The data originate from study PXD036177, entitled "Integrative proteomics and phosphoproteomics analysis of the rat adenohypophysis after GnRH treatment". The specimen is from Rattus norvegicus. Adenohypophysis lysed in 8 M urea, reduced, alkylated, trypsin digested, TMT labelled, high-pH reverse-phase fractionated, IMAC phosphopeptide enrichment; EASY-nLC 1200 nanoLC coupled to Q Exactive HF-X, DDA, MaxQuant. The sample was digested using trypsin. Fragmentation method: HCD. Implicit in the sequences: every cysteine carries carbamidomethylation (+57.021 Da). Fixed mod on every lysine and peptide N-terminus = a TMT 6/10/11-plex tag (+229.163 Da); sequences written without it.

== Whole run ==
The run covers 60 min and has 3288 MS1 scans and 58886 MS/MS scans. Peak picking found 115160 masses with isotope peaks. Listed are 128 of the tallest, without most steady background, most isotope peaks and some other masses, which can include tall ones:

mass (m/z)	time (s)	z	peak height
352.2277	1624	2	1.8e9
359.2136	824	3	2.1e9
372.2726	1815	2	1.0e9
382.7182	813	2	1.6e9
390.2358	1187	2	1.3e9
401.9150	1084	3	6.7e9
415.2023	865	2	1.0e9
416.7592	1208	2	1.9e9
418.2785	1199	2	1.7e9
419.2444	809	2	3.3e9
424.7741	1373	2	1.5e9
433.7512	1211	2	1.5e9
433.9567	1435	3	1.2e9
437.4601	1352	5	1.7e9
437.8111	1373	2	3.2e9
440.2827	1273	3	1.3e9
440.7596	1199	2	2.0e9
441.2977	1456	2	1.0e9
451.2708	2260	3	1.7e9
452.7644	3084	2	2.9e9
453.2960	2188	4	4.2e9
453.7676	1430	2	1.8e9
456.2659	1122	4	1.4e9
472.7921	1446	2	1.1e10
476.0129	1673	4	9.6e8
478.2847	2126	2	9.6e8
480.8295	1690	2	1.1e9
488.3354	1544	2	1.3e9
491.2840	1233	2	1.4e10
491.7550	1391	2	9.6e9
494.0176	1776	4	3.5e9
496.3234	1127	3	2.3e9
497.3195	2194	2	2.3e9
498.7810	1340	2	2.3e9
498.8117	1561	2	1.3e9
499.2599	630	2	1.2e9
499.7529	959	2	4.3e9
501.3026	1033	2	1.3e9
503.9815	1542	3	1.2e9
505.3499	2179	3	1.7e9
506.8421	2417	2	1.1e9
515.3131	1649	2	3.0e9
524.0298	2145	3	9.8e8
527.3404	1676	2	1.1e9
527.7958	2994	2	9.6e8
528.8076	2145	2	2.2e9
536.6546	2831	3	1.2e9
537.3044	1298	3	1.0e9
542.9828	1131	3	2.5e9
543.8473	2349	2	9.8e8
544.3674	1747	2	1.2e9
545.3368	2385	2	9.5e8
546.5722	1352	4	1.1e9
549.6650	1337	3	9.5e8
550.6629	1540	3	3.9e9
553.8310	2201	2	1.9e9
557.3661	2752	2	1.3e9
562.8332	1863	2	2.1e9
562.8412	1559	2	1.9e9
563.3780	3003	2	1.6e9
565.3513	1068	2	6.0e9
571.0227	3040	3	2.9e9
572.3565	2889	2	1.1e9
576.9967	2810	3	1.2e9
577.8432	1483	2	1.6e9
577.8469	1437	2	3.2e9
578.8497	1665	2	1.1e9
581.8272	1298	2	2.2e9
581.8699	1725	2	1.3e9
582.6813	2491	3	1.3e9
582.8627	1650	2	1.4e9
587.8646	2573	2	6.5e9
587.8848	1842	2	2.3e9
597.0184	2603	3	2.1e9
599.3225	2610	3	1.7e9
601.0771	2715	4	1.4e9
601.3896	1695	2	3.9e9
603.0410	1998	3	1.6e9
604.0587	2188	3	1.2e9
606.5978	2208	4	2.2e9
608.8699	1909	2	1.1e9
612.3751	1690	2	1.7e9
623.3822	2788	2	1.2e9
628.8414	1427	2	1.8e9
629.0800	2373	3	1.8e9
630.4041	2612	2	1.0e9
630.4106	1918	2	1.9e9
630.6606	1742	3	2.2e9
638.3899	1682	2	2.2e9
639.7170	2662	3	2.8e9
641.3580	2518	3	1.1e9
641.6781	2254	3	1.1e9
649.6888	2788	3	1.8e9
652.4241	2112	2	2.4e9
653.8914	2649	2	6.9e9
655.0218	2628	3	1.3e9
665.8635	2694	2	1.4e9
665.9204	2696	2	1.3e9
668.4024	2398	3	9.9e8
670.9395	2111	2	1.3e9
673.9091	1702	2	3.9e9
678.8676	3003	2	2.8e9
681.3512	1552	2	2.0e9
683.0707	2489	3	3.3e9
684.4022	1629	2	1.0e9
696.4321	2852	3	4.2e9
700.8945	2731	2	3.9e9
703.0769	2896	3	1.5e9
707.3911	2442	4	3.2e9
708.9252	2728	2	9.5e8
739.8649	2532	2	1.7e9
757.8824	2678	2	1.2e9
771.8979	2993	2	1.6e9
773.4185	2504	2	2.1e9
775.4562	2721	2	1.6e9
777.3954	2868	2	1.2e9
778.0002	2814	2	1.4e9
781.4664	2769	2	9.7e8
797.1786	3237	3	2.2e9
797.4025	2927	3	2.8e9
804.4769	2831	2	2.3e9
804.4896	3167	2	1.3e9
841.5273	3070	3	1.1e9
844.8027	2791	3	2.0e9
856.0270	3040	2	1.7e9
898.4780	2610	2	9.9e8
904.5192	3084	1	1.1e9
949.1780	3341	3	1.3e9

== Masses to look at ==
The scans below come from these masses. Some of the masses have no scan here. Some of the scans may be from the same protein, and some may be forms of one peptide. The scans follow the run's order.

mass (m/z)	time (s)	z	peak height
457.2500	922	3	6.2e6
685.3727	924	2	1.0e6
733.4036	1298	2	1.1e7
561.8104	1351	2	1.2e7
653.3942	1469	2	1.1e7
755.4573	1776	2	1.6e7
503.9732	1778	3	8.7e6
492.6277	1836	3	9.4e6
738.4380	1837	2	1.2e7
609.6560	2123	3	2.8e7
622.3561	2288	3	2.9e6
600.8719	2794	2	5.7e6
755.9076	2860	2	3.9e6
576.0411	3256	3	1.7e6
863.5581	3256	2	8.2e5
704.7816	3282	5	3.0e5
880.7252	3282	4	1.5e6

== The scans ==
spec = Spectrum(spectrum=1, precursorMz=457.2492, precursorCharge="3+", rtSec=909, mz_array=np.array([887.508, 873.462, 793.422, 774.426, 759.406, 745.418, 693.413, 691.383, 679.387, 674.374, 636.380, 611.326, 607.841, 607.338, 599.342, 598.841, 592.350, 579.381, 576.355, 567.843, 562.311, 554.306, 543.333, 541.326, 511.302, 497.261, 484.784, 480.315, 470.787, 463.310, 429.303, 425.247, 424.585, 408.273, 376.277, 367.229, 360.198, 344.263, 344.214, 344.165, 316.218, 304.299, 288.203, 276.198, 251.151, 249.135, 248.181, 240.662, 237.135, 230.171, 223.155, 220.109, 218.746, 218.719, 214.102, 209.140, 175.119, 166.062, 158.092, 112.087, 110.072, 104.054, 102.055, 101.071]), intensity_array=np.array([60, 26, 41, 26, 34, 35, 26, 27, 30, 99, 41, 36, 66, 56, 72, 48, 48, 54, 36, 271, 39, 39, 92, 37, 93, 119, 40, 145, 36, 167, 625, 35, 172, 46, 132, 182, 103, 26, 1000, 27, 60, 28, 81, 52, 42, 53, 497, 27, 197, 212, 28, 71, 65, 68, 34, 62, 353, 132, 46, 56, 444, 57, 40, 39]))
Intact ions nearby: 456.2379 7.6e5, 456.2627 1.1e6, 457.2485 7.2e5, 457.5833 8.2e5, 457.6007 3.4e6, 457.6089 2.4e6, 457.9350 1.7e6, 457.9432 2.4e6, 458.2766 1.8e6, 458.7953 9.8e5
Fragment ions: 175.119: y1 +R, 360.198: y3 +GQ, 497.261: y4 +H, 249.135: y4++, 543.333: b3 +AIE, 674.374: b4 +M, 745.418: b5 +A, 873.462: b6 +Q, 158.092: y1-NH3, 101.071: Imm-Q, 102.055: Imm-E, 104.054: Imm-M, 110.072: Imm-H, 112.087: Imm-R-NH3, 230.171: tag ion
Peptide: AIEMAQHGQR (0.85)

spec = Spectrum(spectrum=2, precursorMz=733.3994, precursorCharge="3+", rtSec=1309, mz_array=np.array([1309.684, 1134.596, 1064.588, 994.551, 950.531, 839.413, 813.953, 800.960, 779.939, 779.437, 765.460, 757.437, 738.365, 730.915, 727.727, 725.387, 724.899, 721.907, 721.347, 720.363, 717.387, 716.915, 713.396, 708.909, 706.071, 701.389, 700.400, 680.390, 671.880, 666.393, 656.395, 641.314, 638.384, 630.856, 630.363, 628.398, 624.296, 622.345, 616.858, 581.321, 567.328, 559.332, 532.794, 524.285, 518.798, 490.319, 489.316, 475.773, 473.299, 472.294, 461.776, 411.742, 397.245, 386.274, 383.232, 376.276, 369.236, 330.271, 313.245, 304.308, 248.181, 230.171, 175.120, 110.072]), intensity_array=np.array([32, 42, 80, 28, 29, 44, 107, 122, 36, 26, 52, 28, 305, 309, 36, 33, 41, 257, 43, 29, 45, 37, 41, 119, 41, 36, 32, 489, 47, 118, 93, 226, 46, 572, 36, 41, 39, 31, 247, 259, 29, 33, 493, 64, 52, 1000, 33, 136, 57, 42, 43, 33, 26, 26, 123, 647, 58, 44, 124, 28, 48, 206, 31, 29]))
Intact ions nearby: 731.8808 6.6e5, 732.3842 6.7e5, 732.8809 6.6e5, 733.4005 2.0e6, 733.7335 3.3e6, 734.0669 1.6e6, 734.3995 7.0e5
Fragment ions: no ion series assigned
Peptide: no confident match

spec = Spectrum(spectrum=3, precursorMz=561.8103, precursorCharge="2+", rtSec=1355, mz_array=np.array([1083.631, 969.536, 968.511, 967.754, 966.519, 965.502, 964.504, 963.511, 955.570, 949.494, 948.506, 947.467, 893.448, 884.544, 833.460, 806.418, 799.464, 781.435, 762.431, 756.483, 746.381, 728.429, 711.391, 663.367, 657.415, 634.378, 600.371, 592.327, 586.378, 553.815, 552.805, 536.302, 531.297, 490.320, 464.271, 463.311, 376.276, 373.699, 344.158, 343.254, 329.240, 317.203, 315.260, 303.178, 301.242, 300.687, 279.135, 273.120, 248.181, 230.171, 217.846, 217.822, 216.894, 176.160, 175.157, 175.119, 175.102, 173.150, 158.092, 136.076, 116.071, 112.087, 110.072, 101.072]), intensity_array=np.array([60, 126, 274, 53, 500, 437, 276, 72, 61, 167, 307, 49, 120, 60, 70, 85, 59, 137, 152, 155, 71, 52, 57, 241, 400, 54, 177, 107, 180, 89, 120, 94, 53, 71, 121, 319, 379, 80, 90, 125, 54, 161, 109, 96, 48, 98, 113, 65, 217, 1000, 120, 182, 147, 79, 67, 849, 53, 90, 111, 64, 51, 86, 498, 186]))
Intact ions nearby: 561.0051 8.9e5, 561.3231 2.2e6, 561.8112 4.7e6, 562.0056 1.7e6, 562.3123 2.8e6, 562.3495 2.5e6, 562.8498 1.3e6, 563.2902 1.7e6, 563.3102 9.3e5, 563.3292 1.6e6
Fragment ions: 175.119: y1 +R, 531.297: y5, 806.418: y7 +FQ, 317.203: b1 +S, 464.271: b2 +F, 592.327: b3 +Q, 663.367: b4 +A, 762.431: b5 +V, 833.460: b6 +A, 948.506: b7 +D, 158.092: y1-NH3, 273.120: y2-NH3, 344.158: y3-NH3, 552.805: precursor-H2O++, 101.072: Imm-Q, 112.087: Imm-R-NH3, 230.171: tag ion
Peptide: SFQAVADR (0.99)

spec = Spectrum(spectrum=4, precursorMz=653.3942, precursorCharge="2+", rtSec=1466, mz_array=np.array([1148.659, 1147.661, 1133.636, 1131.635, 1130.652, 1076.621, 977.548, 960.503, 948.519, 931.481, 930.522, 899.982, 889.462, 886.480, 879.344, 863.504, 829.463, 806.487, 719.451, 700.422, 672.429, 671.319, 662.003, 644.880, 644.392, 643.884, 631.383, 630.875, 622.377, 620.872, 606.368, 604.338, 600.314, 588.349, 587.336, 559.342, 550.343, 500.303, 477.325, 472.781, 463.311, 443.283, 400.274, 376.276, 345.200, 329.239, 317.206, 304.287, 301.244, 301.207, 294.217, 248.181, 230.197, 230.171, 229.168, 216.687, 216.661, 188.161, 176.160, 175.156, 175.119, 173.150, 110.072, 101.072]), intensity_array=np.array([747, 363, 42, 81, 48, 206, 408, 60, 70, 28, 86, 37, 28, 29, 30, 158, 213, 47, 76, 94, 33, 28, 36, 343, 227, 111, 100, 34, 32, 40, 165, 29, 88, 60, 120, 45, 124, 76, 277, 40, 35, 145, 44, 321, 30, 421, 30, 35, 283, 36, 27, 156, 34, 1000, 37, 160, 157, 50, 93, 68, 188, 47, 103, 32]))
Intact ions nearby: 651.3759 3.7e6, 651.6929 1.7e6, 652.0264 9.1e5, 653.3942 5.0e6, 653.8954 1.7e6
Fragment ions: 376.276: y1 +K, 477.325: y2 +T, 606.368: y3 +E, 719.451: y4 +L, 806.487: y5 +S, 863.504: y6 +G, 977.548: y7 +N, 329.239: b1 +V, 443.283: b2 +N, 500.303: b3 +G, 587.336: b4 +S, 700.422: b5 +L, 829.463: b6 +E, 301.244: a1, 559.342: a4, 672.429: a5, 644.392: precursor-H2O++, 644.880: precursor-NH3++, 230.171: tag ion
Peptide: VNGSLETK (0.99)

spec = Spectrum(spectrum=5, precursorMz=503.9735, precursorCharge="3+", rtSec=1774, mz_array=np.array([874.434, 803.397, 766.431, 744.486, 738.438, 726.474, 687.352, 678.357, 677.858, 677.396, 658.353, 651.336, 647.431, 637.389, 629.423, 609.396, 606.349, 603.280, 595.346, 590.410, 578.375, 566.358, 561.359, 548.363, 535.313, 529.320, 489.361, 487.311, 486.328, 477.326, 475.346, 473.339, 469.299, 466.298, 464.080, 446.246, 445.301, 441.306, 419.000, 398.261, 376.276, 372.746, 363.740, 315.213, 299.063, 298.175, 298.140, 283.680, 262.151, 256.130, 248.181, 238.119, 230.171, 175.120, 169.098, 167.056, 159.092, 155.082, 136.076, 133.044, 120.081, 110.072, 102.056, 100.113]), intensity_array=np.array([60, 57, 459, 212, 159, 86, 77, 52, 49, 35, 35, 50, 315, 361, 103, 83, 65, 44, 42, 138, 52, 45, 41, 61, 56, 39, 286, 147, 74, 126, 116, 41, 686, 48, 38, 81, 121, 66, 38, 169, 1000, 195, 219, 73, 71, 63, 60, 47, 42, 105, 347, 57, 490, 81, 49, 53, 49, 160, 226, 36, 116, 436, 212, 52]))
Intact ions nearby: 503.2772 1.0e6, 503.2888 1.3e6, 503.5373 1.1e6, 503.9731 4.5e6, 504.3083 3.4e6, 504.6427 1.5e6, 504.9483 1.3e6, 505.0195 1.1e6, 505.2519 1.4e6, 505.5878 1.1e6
Fragment ions: 376.276: y1 +K, 489.361: y2 +L, 590.410: y3 +T, 647.431: y4 +G, 744.486: y5 +P, 372.746: y5++, 398.261: b2 +PA, 469.299: b3 +A, 637.389: b5 +PA, 766.431: b6 +E, 629.423: y4-H2O, 315.213: y4-H2O++, 726.474: y5-H2O, 363.740: y5-H2O++, 441.306: a3, 609.396: a5, 738.438: a6, 155.082: int(PG), 169.098: int(AP), 238.119: int(PGT-H2O), 256.130: int(PGT), 298.140: int(PAE), 102.056: Imm-E, 230.171: tag ion
Peptide: PAAPAEPGTLK (0.99)

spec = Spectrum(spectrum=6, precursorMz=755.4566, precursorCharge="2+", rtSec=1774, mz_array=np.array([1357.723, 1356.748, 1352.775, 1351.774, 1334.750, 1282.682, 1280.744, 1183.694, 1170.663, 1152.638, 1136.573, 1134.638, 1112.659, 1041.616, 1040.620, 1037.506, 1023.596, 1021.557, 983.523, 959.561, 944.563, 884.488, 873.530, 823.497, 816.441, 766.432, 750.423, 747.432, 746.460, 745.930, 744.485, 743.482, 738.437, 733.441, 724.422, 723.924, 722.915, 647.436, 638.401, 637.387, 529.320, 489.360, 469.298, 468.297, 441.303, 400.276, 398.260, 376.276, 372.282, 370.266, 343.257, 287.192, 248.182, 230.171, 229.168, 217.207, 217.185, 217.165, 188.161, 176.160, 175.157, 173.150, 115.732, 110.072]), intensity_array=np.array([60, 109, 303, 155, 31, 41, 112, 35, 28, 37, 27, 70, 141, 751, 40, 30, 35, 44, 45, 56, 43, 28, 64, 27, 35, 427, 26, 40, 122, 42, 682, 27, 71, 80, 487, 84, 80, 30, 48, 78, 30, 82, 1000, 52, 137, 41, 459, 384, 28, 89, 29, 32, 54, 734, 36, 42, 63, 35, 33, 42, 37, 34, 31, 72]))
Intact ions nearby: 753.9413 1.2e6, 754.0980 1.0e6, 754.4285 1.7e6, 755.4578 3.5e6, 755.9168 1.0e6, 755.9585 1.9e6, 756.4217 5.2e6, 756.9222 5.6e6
The same neutral mass as scan 5, in a different charge state and at about the same time. The peaks in common include that scan's b2, b3, b5, b6, y1, y2, y4 and y5.
Fragment ions: 376.276: y1 +K, 489.360: y2 +L, 647.436: y4 +GT, 744.485: y5 +P, 873.530: y6 +E, 944.563: y7 +A, 1041.616: y8 +P, 1112.659: y9 +A, 1183.694: y10 +A, 398.260: b2 +PA, 469.298: b3 +A, 637.387: b5 +PA, 766.432: b6 +E, 1021.557: b9 +PGT, 1134.638: b10 +L, 1023.596: y8-H2O, 370.266: a2, 441.303: a3, 738.437: a6, 746.460: precursor-H2O++, 230.171: tag ion
Peptide: PAAPAEPGTLK (0.99)

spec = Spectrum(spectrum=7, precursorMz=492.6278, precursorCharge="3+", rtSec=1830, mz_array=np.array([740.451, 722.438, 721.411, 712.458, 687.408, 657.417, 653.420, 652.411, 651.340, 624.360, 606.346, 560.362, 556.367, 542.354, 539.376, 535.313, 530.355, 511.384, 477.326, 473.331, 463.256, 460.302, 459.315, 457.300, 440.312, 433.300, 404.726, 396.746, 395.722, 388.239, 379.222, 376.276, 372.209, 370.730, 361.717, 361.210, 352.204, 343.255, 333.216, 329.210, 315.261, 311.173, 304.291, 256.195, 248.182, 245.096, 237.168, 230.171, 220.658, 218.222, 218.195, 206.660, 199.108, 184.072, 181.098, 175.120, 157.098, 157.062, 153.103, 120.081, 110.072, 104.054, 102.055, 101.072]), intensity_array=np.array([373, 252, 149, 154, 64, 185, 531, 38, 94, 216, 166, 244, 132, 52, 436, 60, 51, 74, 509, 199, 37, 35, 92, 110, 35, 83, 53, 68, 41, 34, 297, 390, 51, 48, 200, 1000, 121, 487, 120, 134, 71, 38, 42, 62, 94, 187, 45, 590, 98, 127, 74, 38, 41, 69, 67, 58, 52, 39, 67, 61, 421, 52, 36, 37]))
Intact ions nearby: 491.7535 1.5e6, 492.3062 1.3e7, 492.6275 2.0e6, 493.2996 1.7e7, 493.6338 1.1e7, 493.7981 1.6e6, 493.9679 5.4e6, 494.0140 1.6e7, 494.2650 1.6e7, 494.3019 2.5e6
Fragment ions: 376.276: y1 +K, 473.331: y2 +P, 237.168: y2++, 560.362: y3 +S, 457.300: b2 +NI, 556.367: b3 +V, 687.408: b4 +M, 542.354: y3-H2O, 101.072: Imm-Q, 104.054: Imm-M, 230.171: tag ion
Peptide: NIVMTQSPK (0.85)

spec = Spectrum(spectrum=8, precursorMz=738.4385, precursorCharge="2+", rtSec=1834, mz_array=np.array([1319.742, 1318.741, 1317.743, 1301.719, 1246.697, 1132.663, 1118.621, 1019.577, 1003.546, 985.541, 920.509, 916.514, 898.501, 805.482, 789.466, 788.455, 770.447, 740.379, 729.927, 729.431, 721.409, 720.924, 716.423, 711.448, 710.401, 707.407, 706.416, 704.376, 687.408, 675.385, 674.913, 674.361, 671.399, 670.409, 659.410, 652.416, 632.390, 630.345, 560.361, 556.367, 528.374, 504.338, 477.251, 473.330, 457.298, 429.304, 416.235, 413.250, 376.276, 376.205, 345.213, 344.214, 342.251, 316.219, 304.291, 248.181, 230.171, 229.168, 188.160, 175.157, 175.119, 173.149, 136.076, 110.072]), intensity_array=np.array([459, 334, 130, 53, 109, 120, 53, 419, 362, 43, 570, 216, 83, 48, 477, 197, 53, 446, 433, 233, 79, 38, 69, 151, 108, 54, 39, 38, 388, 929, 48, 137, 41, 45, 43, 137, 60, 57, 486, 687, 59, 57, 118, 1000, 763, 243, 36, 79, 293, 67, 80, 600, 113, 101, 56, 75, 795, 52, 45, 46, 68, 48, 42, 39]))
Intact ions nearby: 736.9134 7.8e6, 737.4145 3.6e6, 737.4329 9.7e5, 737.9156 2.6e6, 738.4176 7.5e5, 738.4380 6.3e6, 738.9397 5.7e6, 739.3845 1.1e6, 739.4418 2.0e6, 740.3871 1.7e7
Same neutral mass as scan 7, at another charge and at about the same time. The peaks in common include that scan's b2, b3, b4, y1, y2 and y3.
Fragment ions: 376.276: y1 +K, 473.330: y2 +P, 560.361: y3 +S, 789.466: y5 +TQ, 920.509: y6 +M, 1019.577: y7 +V, 1132.663: y8 +I, 344.214: b1 +N, 457.298: b2 +I, 556.367: b3 +V, 687.408: b4 +M, 788.455: b5 +T, 916.514: b6 +Q, 1003.546: b7 +S, 670.409: y4-H2O, 671.399: y4-NH3, 770.447: b5-H2O, 898.501: b6-H2O, 985.541: b7-H2O, 316.219: a1, 429.304: a2, 528.374: a3, 659.410: a4, 729.431: precursor-H2O++, 729.927: precursor-NH3++, 230.171: tag ion
Peptide: NIVMTQSPK (0.99)

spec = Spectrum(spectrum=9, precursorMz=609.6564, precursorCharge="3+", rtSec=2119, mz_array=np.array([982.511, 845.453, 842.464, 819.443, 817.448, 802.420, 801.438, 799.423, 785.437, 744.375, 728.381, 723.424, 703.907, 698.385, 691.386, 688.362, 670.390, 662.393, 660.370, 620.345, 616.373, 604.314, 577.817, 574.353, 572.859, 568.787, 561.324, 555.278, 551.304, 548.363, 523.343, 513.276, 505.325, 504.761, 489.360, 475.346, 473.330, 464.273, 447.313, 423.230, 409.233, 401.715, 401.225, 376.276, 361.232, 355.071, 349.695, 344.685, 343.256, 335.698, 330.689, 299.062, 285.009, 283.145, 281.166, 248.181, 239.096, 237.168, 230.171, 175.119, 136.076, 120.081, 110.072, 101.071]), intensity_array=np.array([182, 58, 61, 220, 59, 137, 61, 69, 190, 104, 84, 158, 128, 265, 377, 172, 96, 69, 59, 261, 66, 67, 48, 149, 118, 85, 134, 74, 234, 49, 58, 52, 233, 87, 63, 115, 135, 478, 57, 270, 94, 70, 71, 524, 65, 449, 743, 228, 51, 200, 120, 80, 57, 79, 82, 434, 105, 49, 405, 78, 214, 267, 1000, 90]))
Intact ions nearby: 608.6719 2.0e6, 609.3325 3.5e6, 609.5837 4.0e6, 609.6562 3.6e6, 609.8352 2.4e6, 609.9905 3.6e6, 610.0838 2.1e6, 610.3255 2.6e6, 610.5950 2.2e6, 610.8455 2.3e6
Fragment ions: 376.276: y1 +K, 505.325: y2 +E, 620.345: y3 +D, 691.386: y4 +A, 819.443: y5 +Q, 982.511: y6 +Y, 464.273: b2 +SF, 561.324: b3 +P, 698.385: b4 +H, 349.695: b4++, 845.453: b5 +F, 423.230: b5++, 504.761: b6++ +Y, 568.787: b7++ +Q, 604.314: b8++ +A, 801.438: y5-H2O, 802.420: y5-NH3, 401.225: y5-H2O++, 401.715: y5-NH3++, 670.390: a4, 101.071: Imm-Q, 110.072: Imm-H, 120.081: Imm-F, 136.076: Imm-Y, 230.171: tag ion
Peptide: SFPHFYQADEK (0.99)

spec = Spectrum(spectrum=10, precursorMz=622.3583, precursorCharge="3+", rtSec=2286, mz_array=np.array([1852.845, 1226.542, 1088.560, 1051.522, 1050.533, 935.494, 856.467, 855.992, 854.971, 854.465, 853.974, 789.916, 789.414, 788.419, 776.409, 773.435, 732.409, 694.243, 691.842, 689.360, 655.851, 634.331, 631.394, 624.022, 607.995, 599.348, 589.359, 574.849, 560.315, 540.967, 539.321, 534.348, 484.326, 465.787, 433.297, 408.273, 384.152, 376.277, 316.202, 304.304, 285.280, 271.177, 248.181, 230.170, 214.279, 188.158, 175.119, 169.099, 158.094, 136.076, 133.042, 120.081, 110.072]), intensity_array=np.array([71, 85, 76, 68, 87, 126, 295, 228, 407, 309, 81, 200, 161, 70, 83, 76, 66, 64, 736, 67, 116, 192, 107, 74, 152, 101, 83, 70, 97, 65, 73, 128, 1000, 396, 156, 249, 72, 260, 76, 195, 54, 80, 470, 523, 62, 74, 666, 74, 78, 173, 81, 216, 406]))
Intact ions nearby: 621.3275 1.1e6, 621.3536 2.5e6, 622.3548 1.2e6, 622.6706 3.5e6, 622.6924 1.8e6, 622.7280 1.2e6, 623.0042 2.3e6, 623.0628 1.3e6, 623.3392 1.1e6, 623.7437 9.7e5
Fragment ions: 175.119: y1 +R, 560.315: y5, 689.360: y6 +E, 788.419: y7 +V, 935.494: y8 +F, 1050.533: y9 +D, 408.273: b3++ +KLD, 465.787: b4++ +D, 539.321: b5++ +F, 732.409: b9++, 158.094: y1-NH3, 271.177: y2-NH3, 120.081: Imm-F, 230.170: tag ion
Peptide: KLDDFVETGNIR (0.99)

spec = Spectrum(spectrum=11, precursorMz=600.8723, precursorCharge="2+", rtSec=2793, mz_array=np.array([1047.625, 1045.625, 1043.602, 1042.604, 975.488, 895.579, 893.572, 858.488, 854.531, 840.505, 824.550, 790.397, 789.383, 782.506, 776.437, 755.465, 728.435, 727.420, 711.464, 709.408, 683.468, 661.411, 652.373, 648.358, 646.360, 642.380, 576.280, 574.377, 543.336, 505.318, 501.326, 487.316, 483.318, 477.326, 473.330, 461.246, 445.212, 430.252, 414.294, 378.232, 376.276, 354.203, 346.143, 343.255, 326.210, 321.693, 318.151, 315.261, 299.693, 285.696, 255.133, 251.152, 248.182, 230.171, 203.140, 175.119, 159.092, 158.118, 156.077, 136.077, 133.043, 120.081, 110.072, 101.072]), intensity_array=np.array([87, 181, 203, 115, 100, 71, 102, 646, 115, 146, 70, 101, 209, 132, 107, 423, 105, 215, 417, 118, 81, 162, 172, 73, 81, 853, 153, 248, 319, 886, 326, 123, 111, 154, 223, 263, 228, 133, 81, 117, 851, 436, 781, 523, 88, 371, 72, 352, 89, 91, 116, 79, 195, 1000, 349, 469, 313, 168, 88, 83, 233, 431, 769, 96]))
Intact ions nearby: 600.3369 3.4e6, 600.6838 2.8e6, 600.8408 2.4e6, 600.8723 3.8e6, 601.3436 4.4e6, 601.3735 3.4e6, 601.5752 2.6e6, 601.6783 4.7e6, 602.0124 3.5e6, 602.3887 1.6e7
Fragment ions: 175.119: y1 +R, 648.358: y5, 858.488: y7 +PL, 343.255: b1 +L, 782.506: b5, 895.579: b6 +I, 315.261: a1, 101.072: Imm-Q, 230.171: tag ion
Peptide: LPLQTIMR (0.90)
Probably co-isolated: EALPSIWDSPTK [z=3] - 376.276: y1, 430.252: b2, 477.326: y2, 543.336: b3, 574.377: y3, 661.411: y4, 727.420: b5, 776.437: y5, 840.505: b6

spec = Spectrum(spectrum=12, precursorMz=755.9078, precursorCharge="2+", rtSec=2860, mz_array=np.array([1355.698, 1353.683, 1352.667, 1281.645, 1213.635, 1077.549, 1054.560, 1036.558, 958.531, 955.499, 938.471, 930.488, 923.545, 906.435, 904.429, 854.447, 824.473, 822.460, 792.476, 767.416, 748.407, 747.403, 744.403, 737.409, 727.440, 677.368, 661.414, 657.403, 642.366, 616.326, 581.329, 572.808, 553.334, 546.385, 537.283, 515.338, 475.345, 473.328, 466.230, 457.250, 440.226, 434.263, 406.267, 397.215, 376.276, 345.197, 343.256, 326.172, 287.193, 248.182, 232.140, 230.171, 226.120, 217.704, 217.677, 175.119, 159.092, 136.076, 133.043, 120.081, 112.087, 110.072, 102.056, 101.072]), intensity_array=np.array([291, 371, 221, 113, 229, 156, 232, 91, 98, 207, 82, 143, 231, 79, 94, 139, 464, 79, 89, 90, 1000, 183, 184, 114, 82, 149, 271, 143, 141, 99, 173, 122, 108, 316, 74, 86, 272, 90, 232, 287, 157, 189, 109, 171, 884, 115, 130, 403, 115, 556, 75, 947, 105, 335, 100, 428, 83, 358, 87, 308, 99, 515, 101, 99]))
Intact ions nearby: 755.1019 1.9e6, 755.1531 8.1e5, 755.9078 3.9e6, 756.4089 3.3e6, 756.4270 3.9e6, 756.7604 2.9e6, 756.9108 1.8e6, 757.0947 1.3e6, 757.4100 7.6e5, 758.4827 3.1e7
Fragment ions: 175.119: y1 +R, 232.140: y2 +G, 457.250: y5 +PGA, 744.403: y8 +STV, 930.488: y9 +W, 1077.549: y10 +F, 287.193: b1 +G, 434.263: b2 +F, 581.329: b3 +F, 767.416: b4 +W, 854.447: b5 +S, 955.499: b6 +T, 1054.560: b7 +V, 440.226: y5-NH3, 1036.558: b7-H2O, 406.267: a2, 553.334: a3, 747.403: precursor-NH3++, 226.120: int(PGA), 112.087: Imm-R-NH3, 120.081: Imm-F, 159.092: Imm-W, 230.171: tag ion
Peptide: GFFWSTVPGAGR (0.99)

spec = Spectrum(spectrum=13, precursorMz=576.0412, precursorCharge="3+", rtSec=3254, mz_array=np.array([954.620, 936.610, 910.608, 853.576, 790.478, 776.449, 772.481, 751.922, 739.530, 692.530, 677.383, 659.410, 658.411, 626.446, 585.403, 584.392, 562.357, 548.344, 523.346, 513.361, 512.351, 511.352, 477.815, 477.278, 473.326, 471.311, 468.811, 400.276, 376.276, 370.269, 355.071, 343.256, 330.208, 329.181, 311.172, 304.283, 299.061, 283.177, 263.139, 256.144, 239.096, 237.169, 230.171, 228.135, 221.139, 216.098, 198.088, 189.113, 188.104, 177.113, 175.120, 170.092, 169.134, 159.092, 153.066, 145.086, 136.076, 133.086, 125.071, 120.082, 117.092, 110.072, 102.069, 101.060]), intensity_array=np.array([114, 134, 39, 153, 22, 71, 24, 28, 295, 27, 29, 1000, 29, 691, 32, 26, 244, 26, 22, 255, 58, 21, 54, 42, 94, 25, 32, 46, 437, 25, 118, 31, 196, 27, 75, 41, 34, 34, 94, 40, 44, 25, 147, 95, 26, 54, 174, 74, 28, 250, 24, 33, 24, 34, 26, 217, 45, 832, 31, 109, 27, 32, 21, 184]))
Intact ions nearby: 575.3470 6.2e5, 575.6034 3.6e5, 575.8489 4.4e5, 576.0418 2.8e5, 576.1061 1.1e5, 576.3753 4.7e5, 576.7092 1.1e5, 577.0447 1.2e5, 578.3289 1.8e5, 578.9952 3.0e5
Fragment ions: 376.276: y1 +K, 562.357: y2 +W, 659.410: y3 +P, 330.208: y3++, 400.276: b2 +GL, 513.361: b3 +L, 626.446: b4 +I, 739.530: b5 +I, 853.576: b6 +N, 954.620: b7 +T, 936.610: b7-H2O, 188.104: int(NT-CO), 198.088: int(NT-H2O), 216.098: int(NT), 228.135: int(IN), 311.172: int(INT-H2O), 329.181: int(INT), 159.092: Imm-W, 230.171: tag ion
Peptide: GLLIINTLPWK (0.99)

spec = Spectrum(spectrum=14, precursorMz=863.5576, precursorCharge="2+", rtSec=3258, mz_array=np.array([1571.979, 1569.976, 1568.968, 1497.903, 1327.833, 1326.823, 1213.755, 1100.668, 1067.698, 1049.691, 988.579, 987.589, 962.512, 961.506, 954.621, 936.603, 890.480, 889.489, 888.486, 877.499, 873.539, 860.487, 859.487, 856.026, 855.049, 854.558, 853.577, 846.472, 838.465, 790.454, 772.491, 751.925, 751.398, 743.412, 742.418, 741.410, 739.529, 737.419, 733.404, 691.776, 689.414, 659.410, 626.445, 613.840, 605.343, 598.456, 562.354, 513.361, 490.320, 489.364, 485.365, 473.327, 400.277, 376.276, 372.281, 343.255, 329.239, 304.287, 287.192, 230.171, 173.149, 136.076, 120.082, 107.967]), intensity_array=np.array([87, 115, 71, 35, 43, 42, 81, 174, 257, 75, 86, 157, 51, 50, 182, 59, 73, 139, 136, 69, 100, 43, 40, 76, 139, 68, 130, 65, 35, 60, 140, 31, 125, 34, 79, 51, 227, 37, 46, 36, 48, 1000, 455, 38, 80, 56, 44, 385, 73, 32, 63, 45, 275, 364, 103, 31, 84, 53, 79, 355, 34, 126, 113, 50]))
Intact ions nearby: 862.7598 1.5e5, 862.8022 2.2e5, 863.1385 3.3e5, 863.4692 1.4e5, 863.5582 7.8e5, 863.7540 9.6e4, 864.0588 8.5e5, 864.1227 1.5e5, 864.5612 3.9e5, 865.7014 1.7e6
Same neutral mass as scan 13, in a different charge state and at about the same time. The peaks in common include scan 13's b3, b4, b5, b6, b7, y1, y2 and y3.
Fragment ions: 376.276: y1 +K, 562.354: y2 +W, 659.410: y3 +P, 772.491: y4 +L, 873.539: y5 +T, 987.589: y6 +N, 1100.668: y7 +I, 1213.755: y8 +I, 1326.823: y9 +L, 287.192: b1 +G, 400.277: b2 +L, 513.361: b3 +L, 626.445: b4 +I, 739.529: b5 +I, 853.577: b6 +N, 954.621: b7 +T, 1067.698: b8 +L, 936.603: b7-H2O, 1049.691: b8-H2O, 372.281: a2, 485.365: a3, 854.558: precursor-H2O++, 855.049: precursor-NH3++, 230.171: tag ion, 1327.833: y9 isotope
Peptide: GLLIINTLPWK (0.99)

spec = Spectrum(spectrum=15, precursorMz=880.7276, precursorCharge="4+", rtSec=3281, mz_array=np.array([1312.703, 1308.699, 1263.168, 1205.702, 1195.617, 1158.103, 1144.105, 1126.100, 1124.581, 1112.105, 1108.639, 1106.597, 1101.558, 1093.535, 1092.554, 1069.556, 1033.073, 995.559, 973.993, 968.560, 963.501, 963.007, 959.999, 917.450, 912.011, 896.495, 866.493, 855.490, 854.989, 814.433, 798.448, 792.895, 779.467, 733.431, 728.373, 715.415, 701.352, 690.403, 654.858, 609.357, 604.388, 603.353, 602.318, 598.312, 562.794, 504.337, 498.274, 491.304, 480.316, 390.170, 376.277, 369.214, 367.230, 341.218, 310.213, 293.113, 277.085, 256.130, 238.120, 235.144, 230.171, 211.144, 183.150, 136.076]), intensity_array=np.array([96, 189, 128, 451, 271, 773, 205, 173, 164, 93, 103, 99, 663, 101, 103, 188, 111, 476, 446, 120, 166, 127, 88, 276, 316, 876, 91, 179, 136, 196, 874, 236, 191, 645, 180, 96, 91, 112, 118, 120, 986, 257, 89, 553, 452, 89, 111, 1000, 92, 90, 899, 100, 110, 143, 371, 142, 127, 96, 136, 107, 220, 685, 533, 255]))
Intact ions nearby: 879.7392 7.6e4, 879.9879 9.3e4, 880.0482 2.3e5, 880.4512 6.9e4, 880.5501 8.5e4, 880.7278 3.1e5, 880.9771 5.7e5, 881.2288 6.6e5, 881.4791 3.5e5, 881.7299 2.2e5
Fragment ions: no ion series assigned
Peptide: not identified

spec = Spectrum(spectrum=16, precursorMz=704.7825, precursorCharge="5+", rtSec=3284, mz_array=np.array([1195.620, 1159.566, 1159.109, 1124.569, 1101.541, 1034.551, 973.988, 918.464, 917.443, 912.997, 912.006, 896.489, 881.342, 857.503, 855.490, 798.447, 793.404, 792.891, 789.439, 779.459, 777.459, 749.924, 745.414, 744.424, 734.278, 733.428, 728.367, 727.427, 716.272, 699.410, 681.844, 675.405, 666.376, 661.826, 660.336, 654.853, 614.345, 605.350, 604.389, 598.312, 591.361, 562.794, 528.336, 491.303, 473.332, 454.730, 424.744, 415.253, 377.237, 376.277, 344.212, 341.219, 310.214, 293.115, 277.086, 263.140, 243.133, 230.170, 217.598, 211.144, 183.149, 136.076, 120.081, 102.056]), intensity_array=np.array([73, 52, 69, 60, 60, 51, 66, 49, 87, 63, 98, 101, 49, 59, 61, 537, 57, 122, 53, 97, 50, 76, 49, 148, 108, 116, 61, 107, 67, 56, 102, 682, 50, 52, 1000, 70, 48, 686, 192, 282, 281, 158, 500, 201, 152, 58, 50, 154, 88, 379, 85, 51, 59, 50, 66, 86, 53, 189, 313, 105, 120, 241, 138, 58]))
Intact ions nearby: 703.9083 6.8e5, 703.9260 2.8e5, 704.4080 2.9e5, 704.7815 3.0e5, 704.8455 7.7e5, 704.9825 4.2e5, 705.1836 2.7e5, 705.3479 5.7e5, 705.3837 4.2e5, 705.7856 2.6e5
Fragment ions: 376.277: y1 +K, 491.303: y2 +D, 604.389: y3 +L, 918.464: y5 +YE(+21.98), 614.345: y8++ +PIV, 749.924: y11++ +TGI, 798.447: y12++ +P, 912.006: y14++ +NL, 666.376: b4, 779.459: b5 +L, 1124.569: b8 +SEE, 562.794: b8++, 1195.620: b9 +A, 598.312: b9++, 654.853: b10++ +I, 728.367: b11++ +M(+15.99), 792.891: b12++ +E, 789.439: y12-H2O++, 424.744: b6-H2O++, 310.214: int(PIV), 341.219: int(LNL), 102.056: Imm-E, 136.076: Imm-Y, 230.170: tag ion
Peptide: HLEGLSEEAIM(+15.99)ELNLPTGIPIVYELDK, carrying a sodium ion in place of a proton (+21.982 Da) at an undetermined site (0.90)

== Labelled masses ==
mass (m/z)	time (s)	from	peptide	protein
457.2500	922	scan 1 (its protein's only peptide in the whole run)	AIEMAQHGQR	Brsk2 (rests on one peptide)
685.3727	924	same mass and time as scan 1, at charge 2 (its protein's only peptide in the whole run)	AIEMAQHGQR	Brsk2 (rests on one peptide)
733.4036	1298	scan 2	unknown	-
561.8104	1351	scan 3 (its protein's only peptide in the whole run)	SFQAVADR	Engase (rests on one peptide)
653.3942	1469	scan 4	VNGSLETK	Vdac1
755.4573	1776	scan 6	PAAPAEPGTLK	Hid1
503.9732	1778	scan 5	PAAPAEPGTLK	Hid1
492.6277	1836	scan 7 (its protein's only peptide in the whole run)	NIVMTQSPK	Ig-like domain-containing protein (F1LTN6) (rests on one peptide)
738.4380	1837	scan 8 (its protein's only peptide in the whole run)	NIVMTQSPK	Ig-like domain-containing protein (F1LTN6) (rests on one peptide)
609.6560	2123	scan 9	SFPHFYQADEK	Scarb2
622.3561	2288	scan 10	KLDDFVETGNIR	Scarb2
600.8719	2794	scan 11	LPLQTIMR	Hid1
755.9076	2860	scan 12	GFFWSTVPGAGR	Hid1
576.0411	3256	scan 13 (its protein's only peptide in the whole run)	GLLIINTLPWK	Man2c1 (rests on one peptide)
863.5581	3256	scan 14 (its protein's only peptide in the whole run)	GLLIINTLPWK	Man2c1 (rests on one peptide)
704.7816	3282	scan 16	HLEGLSEEAIM(+15.99)ELNLPTGIPIVYELDK and a sodium ion in place of a proton (+21.982 Da), position not fixed by the fragments	Pgam1
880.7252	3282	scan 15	unknown	-

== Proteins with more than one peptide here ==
- Scans 5, 6, 11 and 12: 3 peptides of HID1 domain containing (Hid1, D4A0C3). These scans cover residues 116-127, 604-614 and 692-699 of its 788 residues.
- Scans 9 and 10: 2 peptides of Lysosome membrane protein 2 (Scarb2, P27615). These scans cover residues 338-348 and 391-402 of its 478 residues.